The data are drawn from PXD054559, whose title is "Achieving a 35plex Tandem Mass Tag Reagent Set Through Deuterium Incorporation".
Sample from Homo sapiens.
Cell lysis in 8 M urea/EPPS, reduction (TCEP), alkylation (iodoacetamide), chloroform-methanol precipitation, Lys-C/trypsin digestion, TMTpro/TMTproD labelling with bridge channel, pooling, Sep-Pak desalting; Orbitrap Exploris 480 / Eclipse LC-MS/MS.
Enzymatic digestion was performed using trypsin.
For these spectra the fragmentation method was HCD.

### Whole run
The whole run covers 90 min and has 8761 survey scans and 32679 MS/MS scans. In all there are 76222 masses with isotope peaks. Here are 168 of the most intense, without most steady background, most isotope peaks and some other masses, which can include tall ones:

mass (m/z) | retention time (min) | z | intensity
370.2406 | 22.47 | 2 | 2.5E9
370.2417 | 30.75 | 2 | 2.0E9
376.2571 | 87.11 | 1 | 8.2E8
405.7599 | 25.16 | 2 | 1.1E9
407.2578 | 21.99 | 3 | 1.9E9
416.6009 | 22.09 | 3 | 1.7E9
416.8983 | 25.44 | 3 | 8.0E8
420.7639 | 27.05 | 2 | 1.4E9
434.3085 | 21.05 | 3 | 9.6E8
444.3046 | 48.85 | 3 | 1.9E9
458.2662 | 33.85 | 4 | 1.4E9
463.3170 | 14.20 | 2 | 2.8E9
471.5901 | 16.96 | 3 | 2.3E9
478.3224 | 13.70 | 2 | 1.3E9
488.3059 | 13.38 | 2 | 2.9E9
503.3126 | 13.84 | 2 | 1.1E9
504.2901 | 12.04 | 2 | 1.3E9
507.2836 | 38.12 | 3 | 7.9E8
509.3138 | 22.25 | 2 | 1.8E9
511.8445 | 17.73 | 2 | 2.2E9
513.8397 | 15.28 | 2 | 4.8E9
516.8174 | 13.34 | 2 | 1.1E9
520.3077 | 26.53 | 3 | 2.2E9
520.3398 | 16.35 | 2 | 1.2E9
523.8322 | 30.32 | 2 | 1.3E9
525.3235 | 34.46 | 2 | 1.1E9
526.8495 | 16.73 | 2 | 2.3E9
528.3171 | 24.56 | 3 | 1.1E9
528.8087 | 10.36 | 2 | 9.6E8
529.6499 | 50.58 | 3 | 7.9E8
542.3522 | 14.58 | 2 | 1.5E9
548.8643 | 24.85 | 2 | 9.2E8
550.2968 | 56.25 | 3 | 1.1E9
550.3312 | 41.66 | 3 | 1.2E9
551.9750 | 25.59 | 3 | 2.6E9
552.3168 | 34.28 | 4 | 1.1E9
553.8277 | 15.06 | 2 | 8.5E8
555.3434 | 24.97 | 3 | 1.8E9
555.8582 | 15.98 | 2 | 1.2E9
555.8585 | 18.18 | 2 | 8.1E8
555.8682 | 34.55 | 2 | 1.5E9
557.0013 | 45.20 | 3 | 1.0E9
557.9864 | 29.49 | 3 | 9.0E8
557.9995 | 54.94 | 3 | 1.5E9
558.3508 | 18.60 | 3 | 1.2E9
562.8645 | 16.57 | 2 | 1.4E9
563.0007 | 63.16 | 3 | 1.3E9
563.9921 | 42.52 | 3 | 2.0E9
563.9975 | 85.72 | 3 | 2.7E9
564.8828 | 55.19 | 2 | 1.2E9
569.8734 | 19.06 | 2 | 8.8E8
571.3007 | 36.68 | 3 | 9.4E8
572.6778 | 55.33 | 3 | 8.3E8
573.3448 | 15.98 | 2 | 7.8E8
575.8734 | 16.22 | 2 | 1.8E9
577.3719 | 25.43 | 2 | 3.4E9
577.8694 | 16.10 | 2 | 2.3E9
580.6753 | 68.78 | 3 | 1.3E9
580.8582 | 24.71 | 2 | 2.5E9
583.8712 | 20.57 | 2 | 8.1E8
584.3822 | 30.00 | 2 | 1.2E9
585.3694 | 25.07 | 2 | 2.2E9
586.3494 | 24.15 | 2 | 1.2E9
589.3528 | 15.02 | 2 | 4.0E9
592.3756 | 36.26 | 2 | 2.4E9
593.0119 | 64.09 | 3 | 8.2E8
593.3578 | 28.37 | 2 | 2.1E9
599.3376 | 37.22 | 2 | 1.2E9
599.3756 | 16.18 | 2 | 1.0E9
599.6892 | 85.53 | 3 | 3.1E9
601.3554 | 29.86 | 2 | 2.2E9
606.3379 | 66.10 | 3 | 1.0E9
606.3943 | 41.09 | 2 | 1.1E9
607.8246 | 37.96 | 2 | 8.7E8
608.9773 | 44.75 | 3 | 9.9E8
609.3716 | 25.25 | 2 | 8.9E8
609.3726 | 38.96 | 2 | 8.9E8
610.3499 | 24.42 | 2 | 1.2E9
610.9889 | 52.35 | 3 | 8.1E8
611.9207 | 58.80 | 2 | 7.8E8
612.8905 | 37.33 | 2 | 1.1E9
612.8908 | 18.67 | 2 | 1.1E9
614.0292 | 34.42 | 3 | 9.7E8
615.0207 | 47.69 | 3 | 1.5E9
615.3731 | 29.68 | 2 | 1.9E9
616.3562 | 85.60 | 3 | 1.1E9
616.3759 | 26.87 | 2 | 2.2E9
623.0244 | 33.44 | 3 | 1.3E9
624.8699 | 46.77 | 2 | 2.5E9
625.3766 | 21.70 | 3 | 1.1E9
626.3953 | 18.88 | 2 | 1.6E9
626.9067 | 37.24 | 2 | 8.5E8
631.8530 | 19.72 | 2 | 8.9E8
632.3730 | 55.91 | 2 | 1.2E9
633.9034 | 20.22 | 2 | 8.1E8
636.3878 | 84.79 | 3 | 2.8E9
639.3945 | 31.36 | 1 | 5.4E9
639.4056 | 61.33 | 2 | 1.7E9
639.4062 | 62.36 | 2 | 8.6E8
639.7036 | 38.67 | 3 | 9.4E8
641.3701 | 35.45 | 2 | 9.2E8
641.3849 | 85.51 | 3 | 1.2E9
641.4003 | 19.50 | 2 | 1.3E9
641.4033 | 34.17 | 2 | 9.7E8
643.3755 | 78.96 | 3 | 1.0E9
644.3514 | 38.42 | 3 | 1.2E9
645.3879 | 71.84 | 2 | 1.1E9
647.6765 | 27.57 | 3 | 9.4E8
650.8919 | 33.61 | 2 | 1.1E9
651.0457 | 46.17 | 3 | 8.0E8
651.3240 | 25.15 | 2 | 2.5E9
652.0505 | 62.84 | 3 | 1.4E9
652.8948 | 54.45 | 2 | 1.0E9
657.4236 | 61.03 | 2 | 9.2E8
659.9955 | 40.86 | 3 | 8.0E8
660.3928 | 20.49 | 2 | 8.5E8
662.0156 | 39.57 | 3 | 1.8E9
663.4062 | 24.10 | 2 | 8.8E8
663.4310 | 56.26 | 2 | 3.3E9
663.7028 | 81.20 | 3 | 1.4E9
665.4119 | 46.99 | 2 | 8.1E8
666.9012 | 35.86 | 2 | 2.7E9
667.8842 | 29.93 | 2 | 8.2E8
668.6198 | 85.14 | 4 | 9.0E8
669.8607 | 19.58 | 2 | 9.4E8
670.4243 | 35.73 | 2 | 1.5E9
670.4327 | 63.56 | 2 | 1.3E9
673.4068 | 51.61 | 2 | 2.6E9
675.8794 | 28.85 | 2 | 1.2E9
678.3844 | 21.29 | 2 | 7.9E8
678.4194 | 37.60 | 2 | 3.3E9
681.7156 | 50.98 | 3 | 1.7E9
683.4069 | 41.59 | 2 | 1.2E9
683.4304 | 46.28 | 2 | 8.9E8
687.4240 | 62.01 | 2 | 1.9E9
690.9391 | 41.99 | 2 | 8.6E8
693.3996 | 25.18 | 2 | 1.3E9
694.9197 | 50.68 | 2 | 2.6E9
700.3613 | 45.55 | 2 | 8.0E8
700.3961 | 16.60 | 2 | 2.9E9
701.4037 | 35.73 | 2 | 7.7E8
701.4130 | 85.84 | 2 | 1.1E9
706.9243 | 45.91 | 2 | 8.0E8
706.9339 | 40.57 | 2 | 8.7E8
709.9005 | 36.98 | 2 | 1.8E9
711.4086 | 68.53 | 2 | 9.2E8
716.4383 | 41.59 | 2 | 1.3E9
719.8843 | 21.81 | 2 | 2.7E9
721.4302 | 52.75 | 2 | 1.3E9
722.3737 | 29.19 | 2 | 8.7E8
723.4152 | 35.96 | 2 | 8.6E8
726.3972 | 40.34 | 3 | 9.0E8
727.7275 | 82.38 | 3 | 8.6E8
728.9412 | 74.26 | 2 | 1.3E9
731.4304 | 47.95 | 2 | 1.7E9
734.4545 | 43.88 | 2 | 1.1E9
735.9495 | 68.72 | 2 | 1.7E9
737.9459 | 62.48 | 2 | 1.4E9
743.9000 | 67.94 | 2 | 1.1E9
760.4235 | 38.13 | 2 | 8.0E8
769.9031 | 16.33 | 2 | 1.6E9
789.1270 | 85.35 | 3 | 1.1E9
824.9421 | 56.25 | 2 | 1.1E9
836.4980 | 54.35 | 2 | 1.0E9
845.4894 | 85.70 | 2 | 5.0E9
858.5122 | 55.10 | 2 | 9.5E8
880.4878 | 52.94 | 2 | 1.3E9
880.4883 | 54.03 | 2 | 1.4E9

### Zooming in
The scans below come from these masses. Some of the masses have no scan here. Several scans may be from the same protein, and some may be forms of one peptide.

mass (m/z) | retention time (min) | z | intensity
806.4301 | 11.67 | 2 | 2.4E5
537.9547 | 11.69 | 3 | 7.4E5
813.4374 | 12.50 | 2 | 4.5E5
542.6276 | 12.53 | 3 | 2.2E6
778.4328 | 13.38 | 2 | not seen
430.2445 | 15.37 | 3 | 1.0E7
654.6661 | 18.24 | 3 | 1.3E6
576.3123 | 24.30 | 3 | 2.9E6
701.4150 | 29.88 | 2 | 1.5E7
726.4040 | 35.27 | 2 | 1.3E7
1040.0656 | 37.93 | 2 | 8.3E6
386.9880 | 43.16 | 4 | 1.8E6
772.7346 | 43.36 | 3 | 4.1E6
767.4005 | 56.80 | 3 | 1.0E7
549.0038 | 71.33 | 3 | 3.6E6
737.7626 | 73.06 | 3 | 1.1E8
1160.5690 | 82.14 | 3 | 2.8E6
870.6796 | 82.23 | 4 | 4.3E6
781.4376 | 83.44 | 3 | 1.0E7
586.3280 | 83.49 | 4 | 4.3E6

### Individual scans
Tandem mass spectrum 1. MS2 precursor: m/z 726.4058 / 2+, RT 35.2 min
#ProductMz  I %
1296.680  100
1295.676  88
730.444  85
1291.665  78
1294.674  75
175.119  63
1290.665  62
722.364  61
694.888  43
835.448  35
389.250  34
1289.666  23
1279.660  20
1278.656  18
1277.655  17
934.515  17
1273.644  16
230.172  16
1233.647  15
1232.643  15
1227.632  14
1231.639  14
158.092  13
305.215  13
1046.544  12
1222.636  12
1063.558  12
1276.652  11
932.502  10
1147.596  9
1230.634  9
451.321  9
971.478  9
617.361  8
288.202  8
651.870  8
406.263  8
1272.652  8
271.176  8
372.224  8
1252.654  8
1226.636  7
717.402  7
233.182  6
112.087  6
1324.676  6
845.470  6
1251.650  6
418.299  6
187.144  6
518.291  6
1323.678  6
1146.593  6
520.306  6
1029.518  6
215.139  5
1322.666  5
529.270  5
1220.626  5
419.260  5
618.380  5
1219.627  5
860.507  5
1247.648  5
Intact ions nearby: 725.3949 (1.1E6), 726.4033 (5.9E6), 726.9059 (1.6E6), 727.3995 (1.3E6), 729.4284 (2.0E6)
Leading candidate: (tmtpro)-TNSDIVETLR - almost certain
Peak annotations: y6 = 730.444 | y1 = 175.119 | b4 = 722.364 | b5 = 835.448 | y3 = 389.250 | b6 = 934.515 | y1-NH3 = 158.092 | cleaved tag = 305.215 | y9 = 1046.544 | b7 = 1063.558 | y8 = 932.502 | y5 = 617.361 | y2 = 288.202 | b1 = 406.263 | y2-NH3 = 271.176 | y3-NH3 = 372.224 | precursor-H2O(2+) = 717.402 | imm. R-NH3 = 112.087 | y7 = 845.470 | y4 = 518.291 | b8-H2O = 1146.593 | b2 = 520.306 | y9-NH3 = 1029.518

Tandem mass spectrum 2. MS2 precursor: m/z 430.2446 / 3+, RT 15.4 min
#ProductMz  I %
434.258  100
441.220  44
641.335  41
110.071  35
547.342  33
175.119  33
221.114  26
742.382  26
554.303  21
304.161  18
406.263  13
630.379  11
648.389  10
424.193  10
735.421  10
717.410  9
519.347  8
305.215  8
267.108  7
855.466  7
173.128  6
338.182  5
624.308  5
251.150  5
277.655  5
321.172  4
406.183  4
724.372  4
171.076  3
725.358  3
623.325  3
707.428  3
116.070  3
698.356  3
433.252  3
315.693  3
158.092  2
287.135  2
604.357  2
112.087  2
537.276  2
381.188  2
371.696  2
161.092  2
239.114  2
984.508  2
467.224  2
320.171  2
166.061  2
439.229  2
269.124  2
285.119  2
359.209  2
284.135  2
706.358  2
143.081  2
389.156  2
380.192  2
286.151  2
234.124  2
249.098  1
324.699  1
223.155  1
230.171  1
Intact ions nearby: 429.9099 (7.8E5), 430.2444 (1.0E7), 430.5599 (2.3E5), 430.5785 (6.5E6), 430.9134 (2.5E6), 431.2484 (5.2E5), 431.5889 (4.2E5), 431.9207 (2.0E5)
Leading candidate: (tmtpro)-EITSLHER - almost certain
Peak annotations: b1 = 434.258 | y3 = 441.220 | y5 = 641.335 | imm. H = 110.071 | b2 = 547.342 | y1 = 175.119 | y3(2+) = 221.114 | y6 = 742.382 | y4 = 554.303 | y2 = 304.161 | a1 = 406.263 | b3-H2O = 630.379 | b3 = 648.389 | y3-NH3 = 424.193 | b4 = 735.421 | b4-H2O = 717.410 | a2 = 519.347 | cleaved tag = 305.215 | internal-HE = 267.108 | y7 = 855.466 | internal-SLH = 338.182 | y5-NH3 = 624.308 | internal-LH = 251.150 | y4(2+) = 277.655 | y5(2+) = 321.172 | y6-H2O = 724.372 | y6-NH3 = 725.358 | y5-H2O = 623.325 | a4 = 707.428 | y1-NH3 = 158.092 | y2-NH3 = 287.135 | imm. R-NH3 = 112.087 | y4-NH3 = 537.276 | y6(2+) = 371.696 | internal-HE-CO = 239.114 | internal-SLHE = 467.224 | internal-SLH-H2O = 320.171 | internal-TSLH = 439.229 | internal-LHE = 380.192 | y2-H2O = 286.151 | internal-HE-H2O = 249.098 | internal-LH-CO = 223.155

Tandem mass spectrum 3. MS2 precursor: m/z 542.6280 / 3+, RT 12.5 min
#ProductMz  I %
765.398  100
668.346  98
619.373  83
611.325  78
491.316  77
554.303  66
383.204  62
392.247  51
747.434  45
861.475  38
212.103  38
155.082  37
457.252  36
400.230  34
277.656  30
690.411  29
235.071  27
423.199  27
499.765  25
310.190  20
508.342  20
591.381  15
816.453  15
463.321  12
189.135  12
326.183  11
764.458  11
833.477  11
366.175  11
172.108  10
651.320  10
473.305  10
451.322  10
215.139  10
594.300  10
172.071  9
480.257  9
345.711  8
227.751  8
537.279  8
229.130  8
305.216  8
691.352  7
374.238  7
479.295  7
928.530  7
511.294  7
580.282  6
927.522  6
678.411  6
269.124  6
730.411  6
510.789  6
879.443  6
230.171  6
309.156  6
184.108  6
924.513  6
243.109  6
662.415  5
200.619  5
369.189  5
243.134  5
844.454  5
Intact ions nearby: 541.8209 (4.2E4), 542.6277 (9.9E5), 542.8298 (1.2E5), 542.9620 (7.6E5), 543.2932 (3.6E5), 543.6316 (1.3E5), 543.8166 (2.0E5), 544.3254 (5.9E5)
Leading candidate: (tmtpro)-SVQAGNPGGPGPGGR(me) - highly likely
Peak annotations: y9 = 765.398 | y8 = 668.346 | b3 = 619.373 | y7 = 611.325 | b2 = 491.316 | y6 = 554.303 | y9(2+) = 383.204 | b1 = 392.247 | b5 = 747.434 | b6 = 861.475 | internal-NP = 212.103 | internal-PG = 155.082 | y5 = 457.252 | y4 = 400.230 | y6(2+) = 277.656 | b4 = 690.411 | a3 = 591.381 | a2 = 463.321 | y1 = 189.135 | a6 = 833.477 | internal-PGGPG = 366.175 | y1-NH3 = 172.108 | y8-NH3 = 651.320 | b2-H2O = 473.305 | y7-NH3 = 594.300 | internal-GN = 172.071 | y6-NH3 = 537.279 | y5(2+) = 229.130 | cleaved tag = 305.216 | internal-GNP = 269.124 | b5-NH3 = 730.411 | y10 = 879.443 | internal-PGGP = 309.156 | internal-NP-CO = 184.108 | internal-AGN = 243.109 | a4 = 662.415 | y4(2+) = 200.619 | b6-NH3 = 844.454

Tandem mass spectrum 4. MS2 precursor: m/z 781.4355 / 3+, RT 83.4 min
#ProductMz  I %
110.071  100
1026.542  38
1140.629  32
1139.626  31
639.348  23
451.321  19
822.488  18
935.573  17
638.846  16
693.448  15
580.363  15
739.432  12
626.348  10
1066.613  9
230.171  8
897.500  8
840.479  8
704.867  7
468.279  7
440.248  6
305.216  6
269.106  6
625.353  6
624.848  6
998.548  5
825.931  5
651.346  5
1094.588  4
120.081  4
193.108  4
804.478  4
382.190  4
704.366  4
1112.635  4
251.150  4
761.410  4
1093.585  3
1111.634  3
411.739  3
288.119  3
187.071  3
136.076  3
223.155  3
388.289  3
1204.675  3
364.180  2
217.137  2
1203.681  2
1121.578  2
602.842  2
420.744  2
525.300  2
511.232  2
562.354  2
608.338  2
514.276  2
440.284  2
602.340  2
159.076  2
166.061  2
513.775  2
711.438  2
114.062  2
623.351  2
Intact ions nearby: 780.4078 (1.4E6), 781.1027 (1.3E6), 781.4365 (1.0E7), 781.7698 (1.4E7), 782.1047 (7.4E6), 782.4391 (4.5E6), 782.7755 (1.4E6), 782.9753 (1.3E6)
Leading candidate: (tmtpro)-YGTLTGELHMIELEK(tmtpro) - almost certain
Peak annotations: imm. H = 110.071 | b7 = 1026.542 | b8 iso1 = 1140.629 | b8 = 1139.626 | b9(2+) iso1 = 639.348 | y1 = 451.321 | y4 = 822.488 | y5 = 935.573 | b9(2+) = 638.846 | y3 = 693.448 | y2 = 580.363 | b4 = 739.432 | b3 = 626.348 | y6 = 1066.613 | b6 = 897.500 | b5 = 840.479 | b1 = 468.279 | cleaved tag = 305.216 | internal-HM = 269.106 | a7 = 998.548 | y4-H2O = 804.478 | internal-LHM = 382.190 | b10(2+) = 704.366 | a8 iso1 = 1112.635 | internal-LH = 251.150 | a8 = 1111.634 | internal-TGE = 288.119 | internal-GE = 187.071 | imm. Y = 136.076 | internal-LH-CO = 223.155 | y7 iso1 = 1204.675 | y7 = 1203.681 | y7(2+) iso1 = 602.842 | b2 = 525.300 | internal-ELHM = 511.232 | y2-H2O = 562.354 | b3-H2O = 608.338 | a1 = 440.284 | y7(2+) = 602.340 | internal-GT = 159.076 | a4 = 711.438

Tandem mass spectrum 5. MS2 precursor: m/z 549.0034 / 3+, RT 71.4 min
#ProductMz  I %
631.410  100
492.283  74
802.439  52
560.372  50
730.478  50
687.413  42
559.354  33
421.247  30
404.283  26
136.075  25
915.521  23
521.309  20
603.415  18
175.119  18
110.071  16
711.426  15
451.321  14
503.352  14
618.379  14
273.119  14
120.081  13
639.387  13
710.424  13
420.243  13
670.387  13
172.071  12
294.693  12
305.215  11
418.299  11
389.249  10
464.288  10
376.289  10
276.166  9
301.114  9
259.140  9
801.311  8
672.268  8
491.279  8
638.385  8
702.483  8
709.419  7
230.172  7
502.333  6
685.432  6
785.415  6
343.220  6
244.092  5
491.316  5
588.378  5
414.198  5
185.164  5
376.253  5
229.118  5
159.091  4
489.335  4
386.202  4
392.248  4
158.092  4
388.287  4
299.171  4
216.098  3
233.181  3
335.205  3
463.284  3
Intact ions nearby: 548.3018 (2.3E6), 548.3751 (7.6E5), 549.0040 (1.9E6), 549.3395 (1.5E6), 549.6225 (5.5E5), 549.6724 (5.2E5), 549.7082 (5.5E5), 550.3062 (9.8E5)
Leading candidate: (tmtpro)-VVGAVIDQGLITR - almost certain
Peak annotations: b4 = 631.410 | y7 = 802.439 | b3 = 560.372 | b5 = 730.478 | y6 = 687.413 | y5 = 559.354 | b1 = 404.283 | y8 = 915.521 | a4 = 603.415 | y1 = 175.119 | b2 = 503.352 | y6-NH3 = 670.387 | cleaved tag = 305.215 | y3 = 389.249 | a1 = 376.289 | y2 = 276.166 | internal-DQG = 301.114 | y2-NH3 = 259.140 | a5 = 702.483 | y4 = 502.333 | y7-NH3 = 785.415 | internal-DQ = 244.092 | internal-IDQG = 414.198 | internal-ID = 229.118 | y1-NH3 = 158.092 | internal-QGL = 299.171 | internal-DQ-CO = 216.098 | y6-H2O(2+) = 335.205

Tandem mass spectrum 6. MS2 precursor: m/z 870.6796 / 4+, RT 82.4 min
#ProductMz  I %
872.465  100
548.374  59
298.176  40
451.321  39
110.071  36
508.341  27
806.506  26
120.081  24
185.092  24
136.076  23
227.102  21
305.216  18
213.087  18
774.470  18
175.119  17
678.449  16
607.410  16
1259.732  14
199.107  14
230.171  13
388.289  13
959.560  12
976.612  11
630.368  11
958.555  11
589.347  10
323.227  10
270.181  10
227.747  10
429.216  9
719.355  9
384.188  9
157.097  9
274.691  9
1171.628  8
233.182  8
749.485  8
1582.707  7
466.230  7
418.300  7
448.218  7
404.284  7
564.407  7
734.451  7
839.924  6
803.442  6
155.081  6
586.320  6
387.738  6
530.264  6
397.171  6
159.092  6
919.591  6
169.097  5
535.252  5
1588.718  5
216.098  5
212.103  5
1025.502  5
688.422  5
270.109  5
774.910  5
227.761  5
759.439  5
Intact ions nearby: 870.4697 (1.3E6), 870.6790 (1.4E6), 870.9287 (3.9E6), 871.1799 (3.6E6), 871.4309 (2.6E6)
Leading candidate: (ac)-AALMTPGTGAPPAPGDFSGEGSQGLPDPSPEPK(tmtpro) - highly likely
Peak annotations: y2 = 548.374 | b3 = 298.176 | y1 = 451.321 | imm. F = 120.081 | b2 = 185.092 | cleaved tag = 305.216 | y4 = 774.470 | y6 iso1 = 959.560 | y6 = 958.555 | a3 = 270.181 | b4 = 429.216 | internal-PGTGA = 384.188 | a2 = 157.097 | y2(2+) = 274.691 | y4(2+) = 387.738 | b5 = 530.264 | internal-PDPS = 397.171 | internal-PPAPGD = 535.252 | internal-GTG = 216.098 | internal-PGD = 270.109

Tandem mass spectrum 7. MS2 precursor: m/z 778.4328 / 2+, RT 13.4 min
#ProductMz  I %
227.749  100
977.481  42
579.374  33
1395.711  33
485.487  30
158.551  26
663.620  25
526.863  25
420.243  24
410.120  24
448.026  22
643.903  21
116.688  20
Leading candidate: unassigned

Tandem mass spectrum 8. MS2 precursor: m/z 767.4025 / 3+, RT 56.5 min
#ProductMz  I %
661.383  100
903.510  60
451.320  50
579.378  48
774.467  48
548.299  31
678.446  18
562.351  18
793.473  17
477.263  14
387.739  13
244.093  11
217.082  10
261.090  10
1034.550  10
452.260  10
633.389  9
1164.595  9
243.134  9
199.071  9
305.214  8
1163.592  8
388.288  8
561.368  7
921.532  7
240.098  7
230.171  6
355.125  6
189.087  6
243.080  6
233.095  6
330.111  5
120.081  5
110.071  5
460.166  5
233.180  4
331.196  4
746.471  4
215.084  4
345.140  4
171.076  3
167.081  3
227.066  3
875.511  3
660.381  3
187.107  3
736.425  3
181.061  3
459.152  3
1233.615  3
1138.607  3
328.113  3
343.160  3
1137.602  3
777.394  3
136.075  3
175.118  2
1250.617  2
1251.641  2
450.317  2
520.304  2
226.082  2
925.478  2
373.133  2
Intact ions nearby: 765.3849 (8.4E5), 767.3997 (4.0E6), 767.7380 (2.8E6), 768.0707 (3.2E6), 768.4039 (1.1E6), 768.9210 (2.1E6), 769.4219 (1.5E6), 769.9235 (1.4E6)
Leading candidate: (tmtpro)-GDALIEMESEQDVQK(tmtpro) - almost certain
Peak annotations: b4 = 661.383 | b6 = 903.510 | y1 = 451.320 | y2 = 579.378 | b5 = 774.467 | b3 = 548.299 | y3 = 678.446 | y2-NH3 = 562.351 | y4 = 793.473 | b2 = 477.263 | internal-QD = 244.093 | internal-ES = 217.082 | internal-EM = 261.090 | b7 = 1034.550 | y5-H2O(2+) = 452.260 | a4 = 633.389 | b8 iso1 = 1164.595 | internal-IE = 243.134 | internal-ES-H2O = 199.071 | cleaved tag = 305.214 | b8 = 1163.592 | y2-H2O = 561.368 | y5 = 921.532 | internal-EQD-H2O = 355.125 | internal-ES-CO = 189.087 | internal-EM-H2O = 243.080 | internal-EM-CO = 233.095 | internal-SEQD = 460.166 | a5 = 746.471 | internal-SEQ = 345.140 | a6 = 875.511 | y7 iso1 = 1138.607 | internal-QDV = 343.160 | y7 = 1137.602 | b9 = 1250.617 | a3 = 520.304 | internal-EQD = 373.133

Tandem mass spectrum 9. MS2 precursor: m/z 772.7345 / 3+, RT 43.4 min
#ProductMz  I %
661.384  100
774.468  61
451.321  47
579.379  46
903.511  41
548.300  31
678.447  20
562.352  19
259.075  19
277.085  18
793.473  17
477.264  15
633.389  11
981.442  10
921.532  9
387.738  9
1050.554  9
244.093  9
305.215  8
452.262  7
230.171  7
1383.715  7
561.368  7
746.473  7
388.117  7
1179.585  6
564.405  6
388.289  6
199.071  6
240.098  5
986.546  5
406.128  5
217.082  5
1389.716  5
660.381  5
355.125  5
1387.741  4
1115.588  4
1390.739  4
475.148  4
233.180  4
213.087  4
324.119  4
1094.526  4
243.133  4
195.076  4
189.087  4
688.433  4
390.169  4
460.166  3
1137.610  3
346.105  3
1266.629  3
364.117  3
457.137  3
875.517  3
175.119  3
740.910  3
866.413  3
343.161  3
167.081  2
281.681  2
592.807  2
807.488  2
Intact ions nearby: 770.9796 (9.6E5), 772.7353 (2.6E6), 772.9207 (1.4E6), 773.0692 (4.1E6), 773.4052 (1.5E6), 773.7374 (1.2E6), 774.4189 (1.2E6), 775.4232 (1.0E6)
Compared with scan 8, the neutral mass is about 16.00 Da heavier. Shared peaks include scan 8's b5, b6, y1, y2, y3, y4, y5 and y7. Shifted by that mass: scan 8's b7 to 1050.554, b8 to 1179.585, b9 to 1266.629.
Leading candidate: (tmtpro)-GDALIEM(ox)ESEQDVQK(tmtpro) - almost certain
Peak annotations: b4 = 661.384 | b5 = 774.468 | y1 = 451.321 | y2 = 579.379 | b6 = 903.511 | b3 = 548.300 | y3 = 678.447 | y2-NH3 = 562.352 | internal-EM(ox)-H2O = 259.075 | internal-EM(ox) = 277.085 | y4 = 793.473 | b2 = 477.264 | a4 = 633.389 | y5 = 921.532 | b7 = 1050.554 | internal-QD = 244.093 | cleaved tag = 305.215 | y5-H2O(2+) = 452.262 | y2-H2O = 561.368 | a5 = 746.473 | internal-EM(ox)E-H2O = 388.117 | b8 = 1179.585 | internal-ES-H2O = 199.071 | b7-CH4SO = 986.546 | internal-EM(ox)E = 406.128 | internal-ES = 217.082 | b8-CH4SO = 1115.588 | internal-IE = 243.133 | internal-ES-CO = 189.087 | internal-IEM(ox) = 390.169 | internal-SEQD = 460.166 | y7 = 1137.610 | internal-M(ox)ES-H2O = 346.105 | b9 = 1266.629 | internal-M(ox)ES = 364.117 | a6 = 875.517 | internal-QDV = 343.161 | y2-NH3(2+) = 281.681

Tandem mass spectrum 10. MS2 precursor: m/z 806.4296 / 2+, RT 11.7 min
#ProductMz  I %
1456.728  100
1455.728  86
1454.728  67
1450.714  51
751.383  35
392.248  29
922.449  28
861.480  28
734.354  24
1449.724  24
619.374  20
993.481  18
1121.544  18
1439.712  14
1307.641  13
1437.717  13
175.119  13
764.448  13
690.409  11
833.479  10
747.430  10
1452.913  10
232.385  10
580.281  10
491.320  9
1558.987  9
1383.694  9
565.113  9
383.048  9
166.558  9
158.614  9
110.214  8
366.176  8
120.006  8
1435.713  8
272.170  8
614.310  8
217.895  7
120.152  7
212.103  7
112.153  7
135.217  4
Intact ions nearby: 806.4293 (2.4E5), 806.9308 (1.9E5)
Relative to scan 3, the neutral mass is about 14.02 Da lighter. Recurring here: that scan's b1, b2, b3, b4, b5 and b6. Moved by the same mass: that scan's y1 to 175.119, y9 to 751.383.
Leading candidate: (tmtpro)-SVQAGNPGGPGPGGR - almost certain
Peak annotations: y9 = 751.383 | b1 = 392.248 | y11 = 922.449 | b6 = 861.480 | y9-NH3 = 734.354 | b3 = 619.374 | y12 = 993.481 | y13 = 1121.544 | y1 = 175.119 | b4 = 690.409 | a6 = 833.479 | b5 = 747.430 | y7-NH3 = 580.281 | b2 = 491.320 | internal-PGGPG = 366.176 | internal-PGG = 212.103

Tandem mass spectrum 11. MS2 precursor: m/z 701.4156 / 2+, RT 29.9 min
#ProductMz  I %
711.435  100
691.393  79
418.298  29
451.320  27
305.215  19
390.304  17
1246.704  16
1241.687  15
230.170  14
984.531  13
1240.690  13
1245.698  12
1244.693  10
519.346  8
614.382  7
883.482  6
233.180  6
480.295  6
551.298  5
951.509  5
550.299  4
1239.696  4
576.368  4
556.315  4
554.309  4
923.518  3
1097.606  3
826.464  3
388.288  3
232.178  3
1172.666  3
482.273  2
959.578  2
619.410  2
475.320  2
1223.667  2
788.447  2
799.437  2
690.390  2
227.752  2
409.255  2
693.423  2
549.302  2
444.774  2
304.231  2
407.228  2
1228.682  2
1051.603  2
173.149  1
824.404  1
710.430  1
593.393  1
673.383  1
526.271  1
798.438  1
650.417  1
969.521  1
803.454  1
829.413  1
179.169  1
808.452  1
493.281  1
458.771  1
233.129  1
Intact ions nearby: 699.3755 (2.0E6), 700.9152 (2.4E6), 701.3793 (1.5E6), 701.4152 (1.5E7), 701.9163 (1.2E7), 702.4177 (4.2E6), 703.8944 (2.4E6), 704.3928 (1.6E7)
Leading candidate: (tmtpro)-ITGDPYK(tmtpro) - almost certain
Peak annotations: y3 = 711.435 | b4 = 691.393 | b1 = 418.298 | y1 = 451.320 | cleaved tag = 305.215 | a1 = 390.304 | y6 = 984.531 | b2 = 519.346 | y2 = 614.382 | y5 = 883.482 | b6 = 951.509 | b3 = 576.368 | a6 = 923.518 | y4 = 826.464 | b5 = 788.447 | y3-H2O = 693.423 | b4-H2O = 673.383 | y4-H2O = 808.452

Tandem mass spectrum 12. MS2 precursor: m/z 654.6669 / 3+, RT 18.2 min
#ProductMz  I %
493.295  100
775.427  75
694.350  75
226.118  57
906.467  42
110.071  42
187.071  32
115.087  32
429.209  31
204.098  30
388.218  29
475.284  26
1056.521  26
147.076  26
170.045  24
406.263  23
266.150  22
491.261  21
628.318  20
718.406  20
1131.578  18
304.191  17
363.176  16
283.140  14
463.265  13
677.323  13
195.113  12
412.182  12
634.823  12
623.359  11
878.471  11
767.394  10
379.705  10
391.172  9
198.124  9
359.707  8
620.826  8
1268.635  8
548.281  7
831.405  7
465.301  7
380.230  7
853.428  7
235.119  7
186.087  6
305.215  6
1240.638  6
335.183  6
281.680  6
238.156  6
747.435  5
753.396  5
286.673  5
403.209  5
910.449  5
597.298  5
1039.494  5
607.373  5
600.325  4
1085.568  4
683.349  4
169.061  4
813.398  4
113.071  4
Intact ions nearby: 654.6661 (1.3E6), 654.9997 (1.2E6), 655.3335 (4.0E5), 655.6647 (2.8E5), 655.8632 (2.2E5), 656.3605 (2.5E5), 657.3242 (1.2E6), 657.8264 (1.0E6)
Leading candidate: (tmtpro)-TSPQGMPQHPPAPQGQ - almost certain
Peak annotations: b2 = 493.295 | b5 = 775.427 | y7 = 694.350 | internal-PQ = 226.118 | b6 = 906.467 | imm. H = 110.071 | y2-NH3 = 187.071 | y4 = 429.209 | y2 = 204.098 | b2-H2O = 475.284 | y10 = 1056.521 | y1 = 147.076 | b1 = 406.263 | internal-PPA = 266.150 | internal-PPAPQ = 491.261 | internal-PQHPPA = 628.318 | b4 = 718.406 | b8 = 1131.578 | internal-PQH = 363.176 | internal-PQG = 283.140 | y7-NH3 = 677.323 | internal-PP = 195.113 | y4-NH3 = 412.182 | b9(2+) = 634.823 | a6 = 878.471 | b12(2+) = 767.394 | internal-PQ-CO = 198.124 | b9 = 1268.635 | internal-PPAPQG = 548.281 | y8 = 831.405 | a2 = 465.301 | internal-HP = 235.119 | y2-H2O = 186.087 | cleaved tag = 305.215 | a9 = 1240.638 | a5 = 747.435 | internal-HPPA = 403.209 | y6 = 597.298 | y10-NH3 = 1039.494 | b10(2+) = 683.349

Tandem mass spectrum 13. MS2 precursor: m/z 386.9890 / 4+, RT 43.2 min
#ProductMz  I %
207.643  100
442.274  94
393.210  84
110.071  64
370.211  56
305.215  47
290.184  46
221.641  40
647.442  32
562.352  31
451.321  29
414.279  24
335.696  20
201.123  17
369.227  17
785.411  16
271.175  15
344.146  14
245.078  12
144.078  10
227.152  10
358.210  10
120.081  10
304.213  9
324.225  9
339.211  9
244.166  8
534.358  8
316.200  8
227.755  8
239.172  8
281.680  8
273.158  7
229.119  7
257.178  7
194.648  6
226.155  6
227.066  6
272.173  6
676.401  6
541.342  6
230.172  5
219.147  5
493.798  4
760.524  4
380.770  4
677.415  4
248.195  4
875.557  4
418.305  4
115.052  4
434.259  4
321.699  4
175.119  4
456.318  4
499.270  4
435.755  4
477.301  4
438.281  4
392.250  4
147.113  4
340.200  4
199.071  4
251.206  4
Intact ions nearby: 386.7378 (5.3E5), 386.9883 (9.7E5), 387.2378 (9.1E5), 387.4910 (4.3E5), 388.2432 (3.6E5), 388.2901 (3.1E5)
Leading candidate: (tmtpro)-HVEDLLT(-h2o)K(tmtpro) - highly likely
Peak annotations: b1 = 442.274 | b4(2+) = 393.210 | imm. H = 110.071 | cleaved tag = 305.215 | b1(2+) = 221.641 | y3 = 647.442 | y1 = 451.321 | a1 = 414.279 | b3(2+) = 335.696 | internal-VE-CO = 201.123 | b4 = 785.411 | b2(2+) = 271.175 | internal-VED = 344.146 | internal-ED = 245.078 | y3(2+) = 324.225 | y2 = 534.358 | internal-VE = 229.119 | internal-ED-H2O = 227.066 | b2 = 541.342 | y6-H2O(2+) = 493.798 | y4 = 760.524 | y4(2+) = 380.770 | y5 = 875.557 | y5(2+) = 438.281

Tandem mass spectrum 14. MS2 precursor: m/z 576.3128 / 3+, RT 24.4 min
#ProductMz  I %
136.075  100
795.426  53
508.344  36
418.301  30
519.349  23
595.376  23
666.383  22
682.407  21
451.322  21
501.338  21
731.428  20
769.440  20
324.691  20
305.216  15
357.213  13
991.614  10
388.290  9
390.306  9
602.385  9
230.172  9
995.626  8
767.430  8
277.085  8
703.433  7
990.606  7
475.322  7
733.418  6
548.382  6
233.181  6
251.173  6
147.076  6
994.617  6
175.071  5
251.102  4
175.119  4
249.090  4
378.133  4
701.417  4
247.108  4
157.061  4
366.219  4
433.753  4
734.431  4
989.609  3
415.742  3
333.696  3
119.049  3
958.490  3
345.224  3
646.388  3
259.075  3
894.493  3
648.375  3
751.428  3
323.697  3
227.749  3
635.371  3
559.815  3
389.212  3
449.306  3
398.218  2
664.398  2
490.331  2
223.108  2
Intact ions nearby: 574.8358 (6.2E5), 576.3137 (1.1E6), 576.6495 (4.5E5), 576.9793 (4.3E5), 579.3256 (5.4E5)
Leading candidate: (tmtpro)-ITM(ox)EYSSSGK(tmtpro) - almost certain
Peak annotations: imm. Y = 136.075 | b4 = 795.426 | y2 = 508.344 | b1 = 418.301 | b2 = 519.349 | y3 = 595.376 | b3 = 666.383 | y4 = 682.407 | y1 = 451.322 | b2-H2O = 501.338 | b4-CH4SO = 731.428 | y5 = 769.440 | cleaved tag = 305.216 | a1 = 390.306 | b3-CH4SO = 602.385 | a4 = 767.430 | internal-M(ox)E = 277.085 | internal-SS-CO = 147.076 | internal-SS = 175.071 | internal-YS = 251.102 | internal-TM(ox) = 249.090 | internal-TM(ox)E = 378.133 | internal-SS-H2O = 157.061 | b5 = 958.490 | internal-M(ox)E-H2O = 259.075 | b5-CH4SO = 894.493 | b3-H2O = 648.375 | y5-H2O = 751.428 | y4-H2O = 664.398 | y2-H2O = 490.331 | internal-YS-CO = 223.108

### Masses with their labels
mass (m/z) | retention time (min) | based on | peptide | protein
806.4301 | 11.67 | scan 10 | (tmtpro)-SVQAGNPGGPGPGGR | FUBP1
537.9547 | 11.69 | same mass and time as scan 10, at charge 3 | (tmtpro)-SVQAGNPGGPGPGGR | FUBP1
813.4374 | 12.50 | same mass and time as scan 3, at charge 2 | (tmtpro)-SVQAGNPGGPGPGGR(me) | FUBP1
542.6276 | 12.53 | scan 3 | (tmtpro)-SVQAGNPGGPGPGGR(me) | FUBP1
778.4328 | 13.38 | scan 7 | unassigned | -
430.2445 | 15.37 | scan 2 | (tmtpro)-EITSLHER | TPR
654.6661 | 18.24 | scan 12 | (tmtpro)-TSPQGMPQHPPAPQGQ | FUBP1
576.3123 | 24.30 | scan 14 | (tmtpro)-ITM(ox)EYSSSGK(tmtpro) | GRSF1
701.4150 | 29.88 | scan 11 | (tmtpro)-ITGDPYK(tmtpro) | FUBP1
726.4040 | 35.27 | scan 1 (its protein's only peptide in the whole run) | (tmtpro)-TNSDIVETLR | MEF2C (or a close relative) (rests on one peptide)
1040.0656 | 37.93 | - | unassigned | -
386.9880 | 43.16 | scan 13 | (tmtpro)-HVEDLLT(-h2o)K(tmtpro) | TPR
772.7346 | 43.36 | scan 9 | (tmtpro)-GDALIEM(ox)ESEQDVQK(tmtpro) | GRSF1
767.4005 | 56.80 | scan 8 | (tmtpro)-GDALIEMESEQDVQK(tmtpro) | GRSF1
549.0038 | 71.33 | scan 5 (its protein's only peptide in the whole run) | (tmtpro)-VVGAVIDQGLITR | C11orf98 (rests on one peptide)
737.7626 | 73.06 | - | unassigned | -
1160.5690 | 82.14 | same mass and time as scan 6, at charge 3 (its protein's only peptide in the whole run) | (ac)-AALMTPGTGAPPAPGDFSGEGSQGLPDPSPEPK(tmtpro) | TYMP (rests on one peptide)
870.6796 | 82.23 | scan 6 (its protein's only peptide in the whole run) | (ac)-AALMTPGTGAPPAPGDFSGEGSQGLPDPSPEPK(tmtpro) | TYMP (rests on one peptide)
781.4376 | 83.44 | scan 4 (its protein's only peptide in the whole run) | (tmtpro)-YGTLTGELHMIELEK(tmtpro) | MPDZ (rests on one peptide)
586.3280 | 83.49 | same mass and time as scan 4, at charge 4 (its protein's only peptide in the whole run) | (tmtpro)-YGTLTGELHMIELEK(tmtpro) | MPDZ (rests on one peptide)

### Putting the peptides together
- Scans 2 and 13: 2 peptides of Nucleoprotein TPR (TPR, P12270). These scans cover residues 253-260 and 738-745 of its 2363 residues.
- Scans 3, 10, 11 and 12: 3 peptides of Far upstream element-binding protein 1 (FUBP1, Q96AE4). These scans cover residues 237-243, 345-359 and 629-644 of its 644 residues.
- Scans 8, 9 and 14: 2 peptides of G-rich sequence factor 1 (GRSF1, Q12849). These scans cover residues 194-208 and 429-438 of its 480 residues.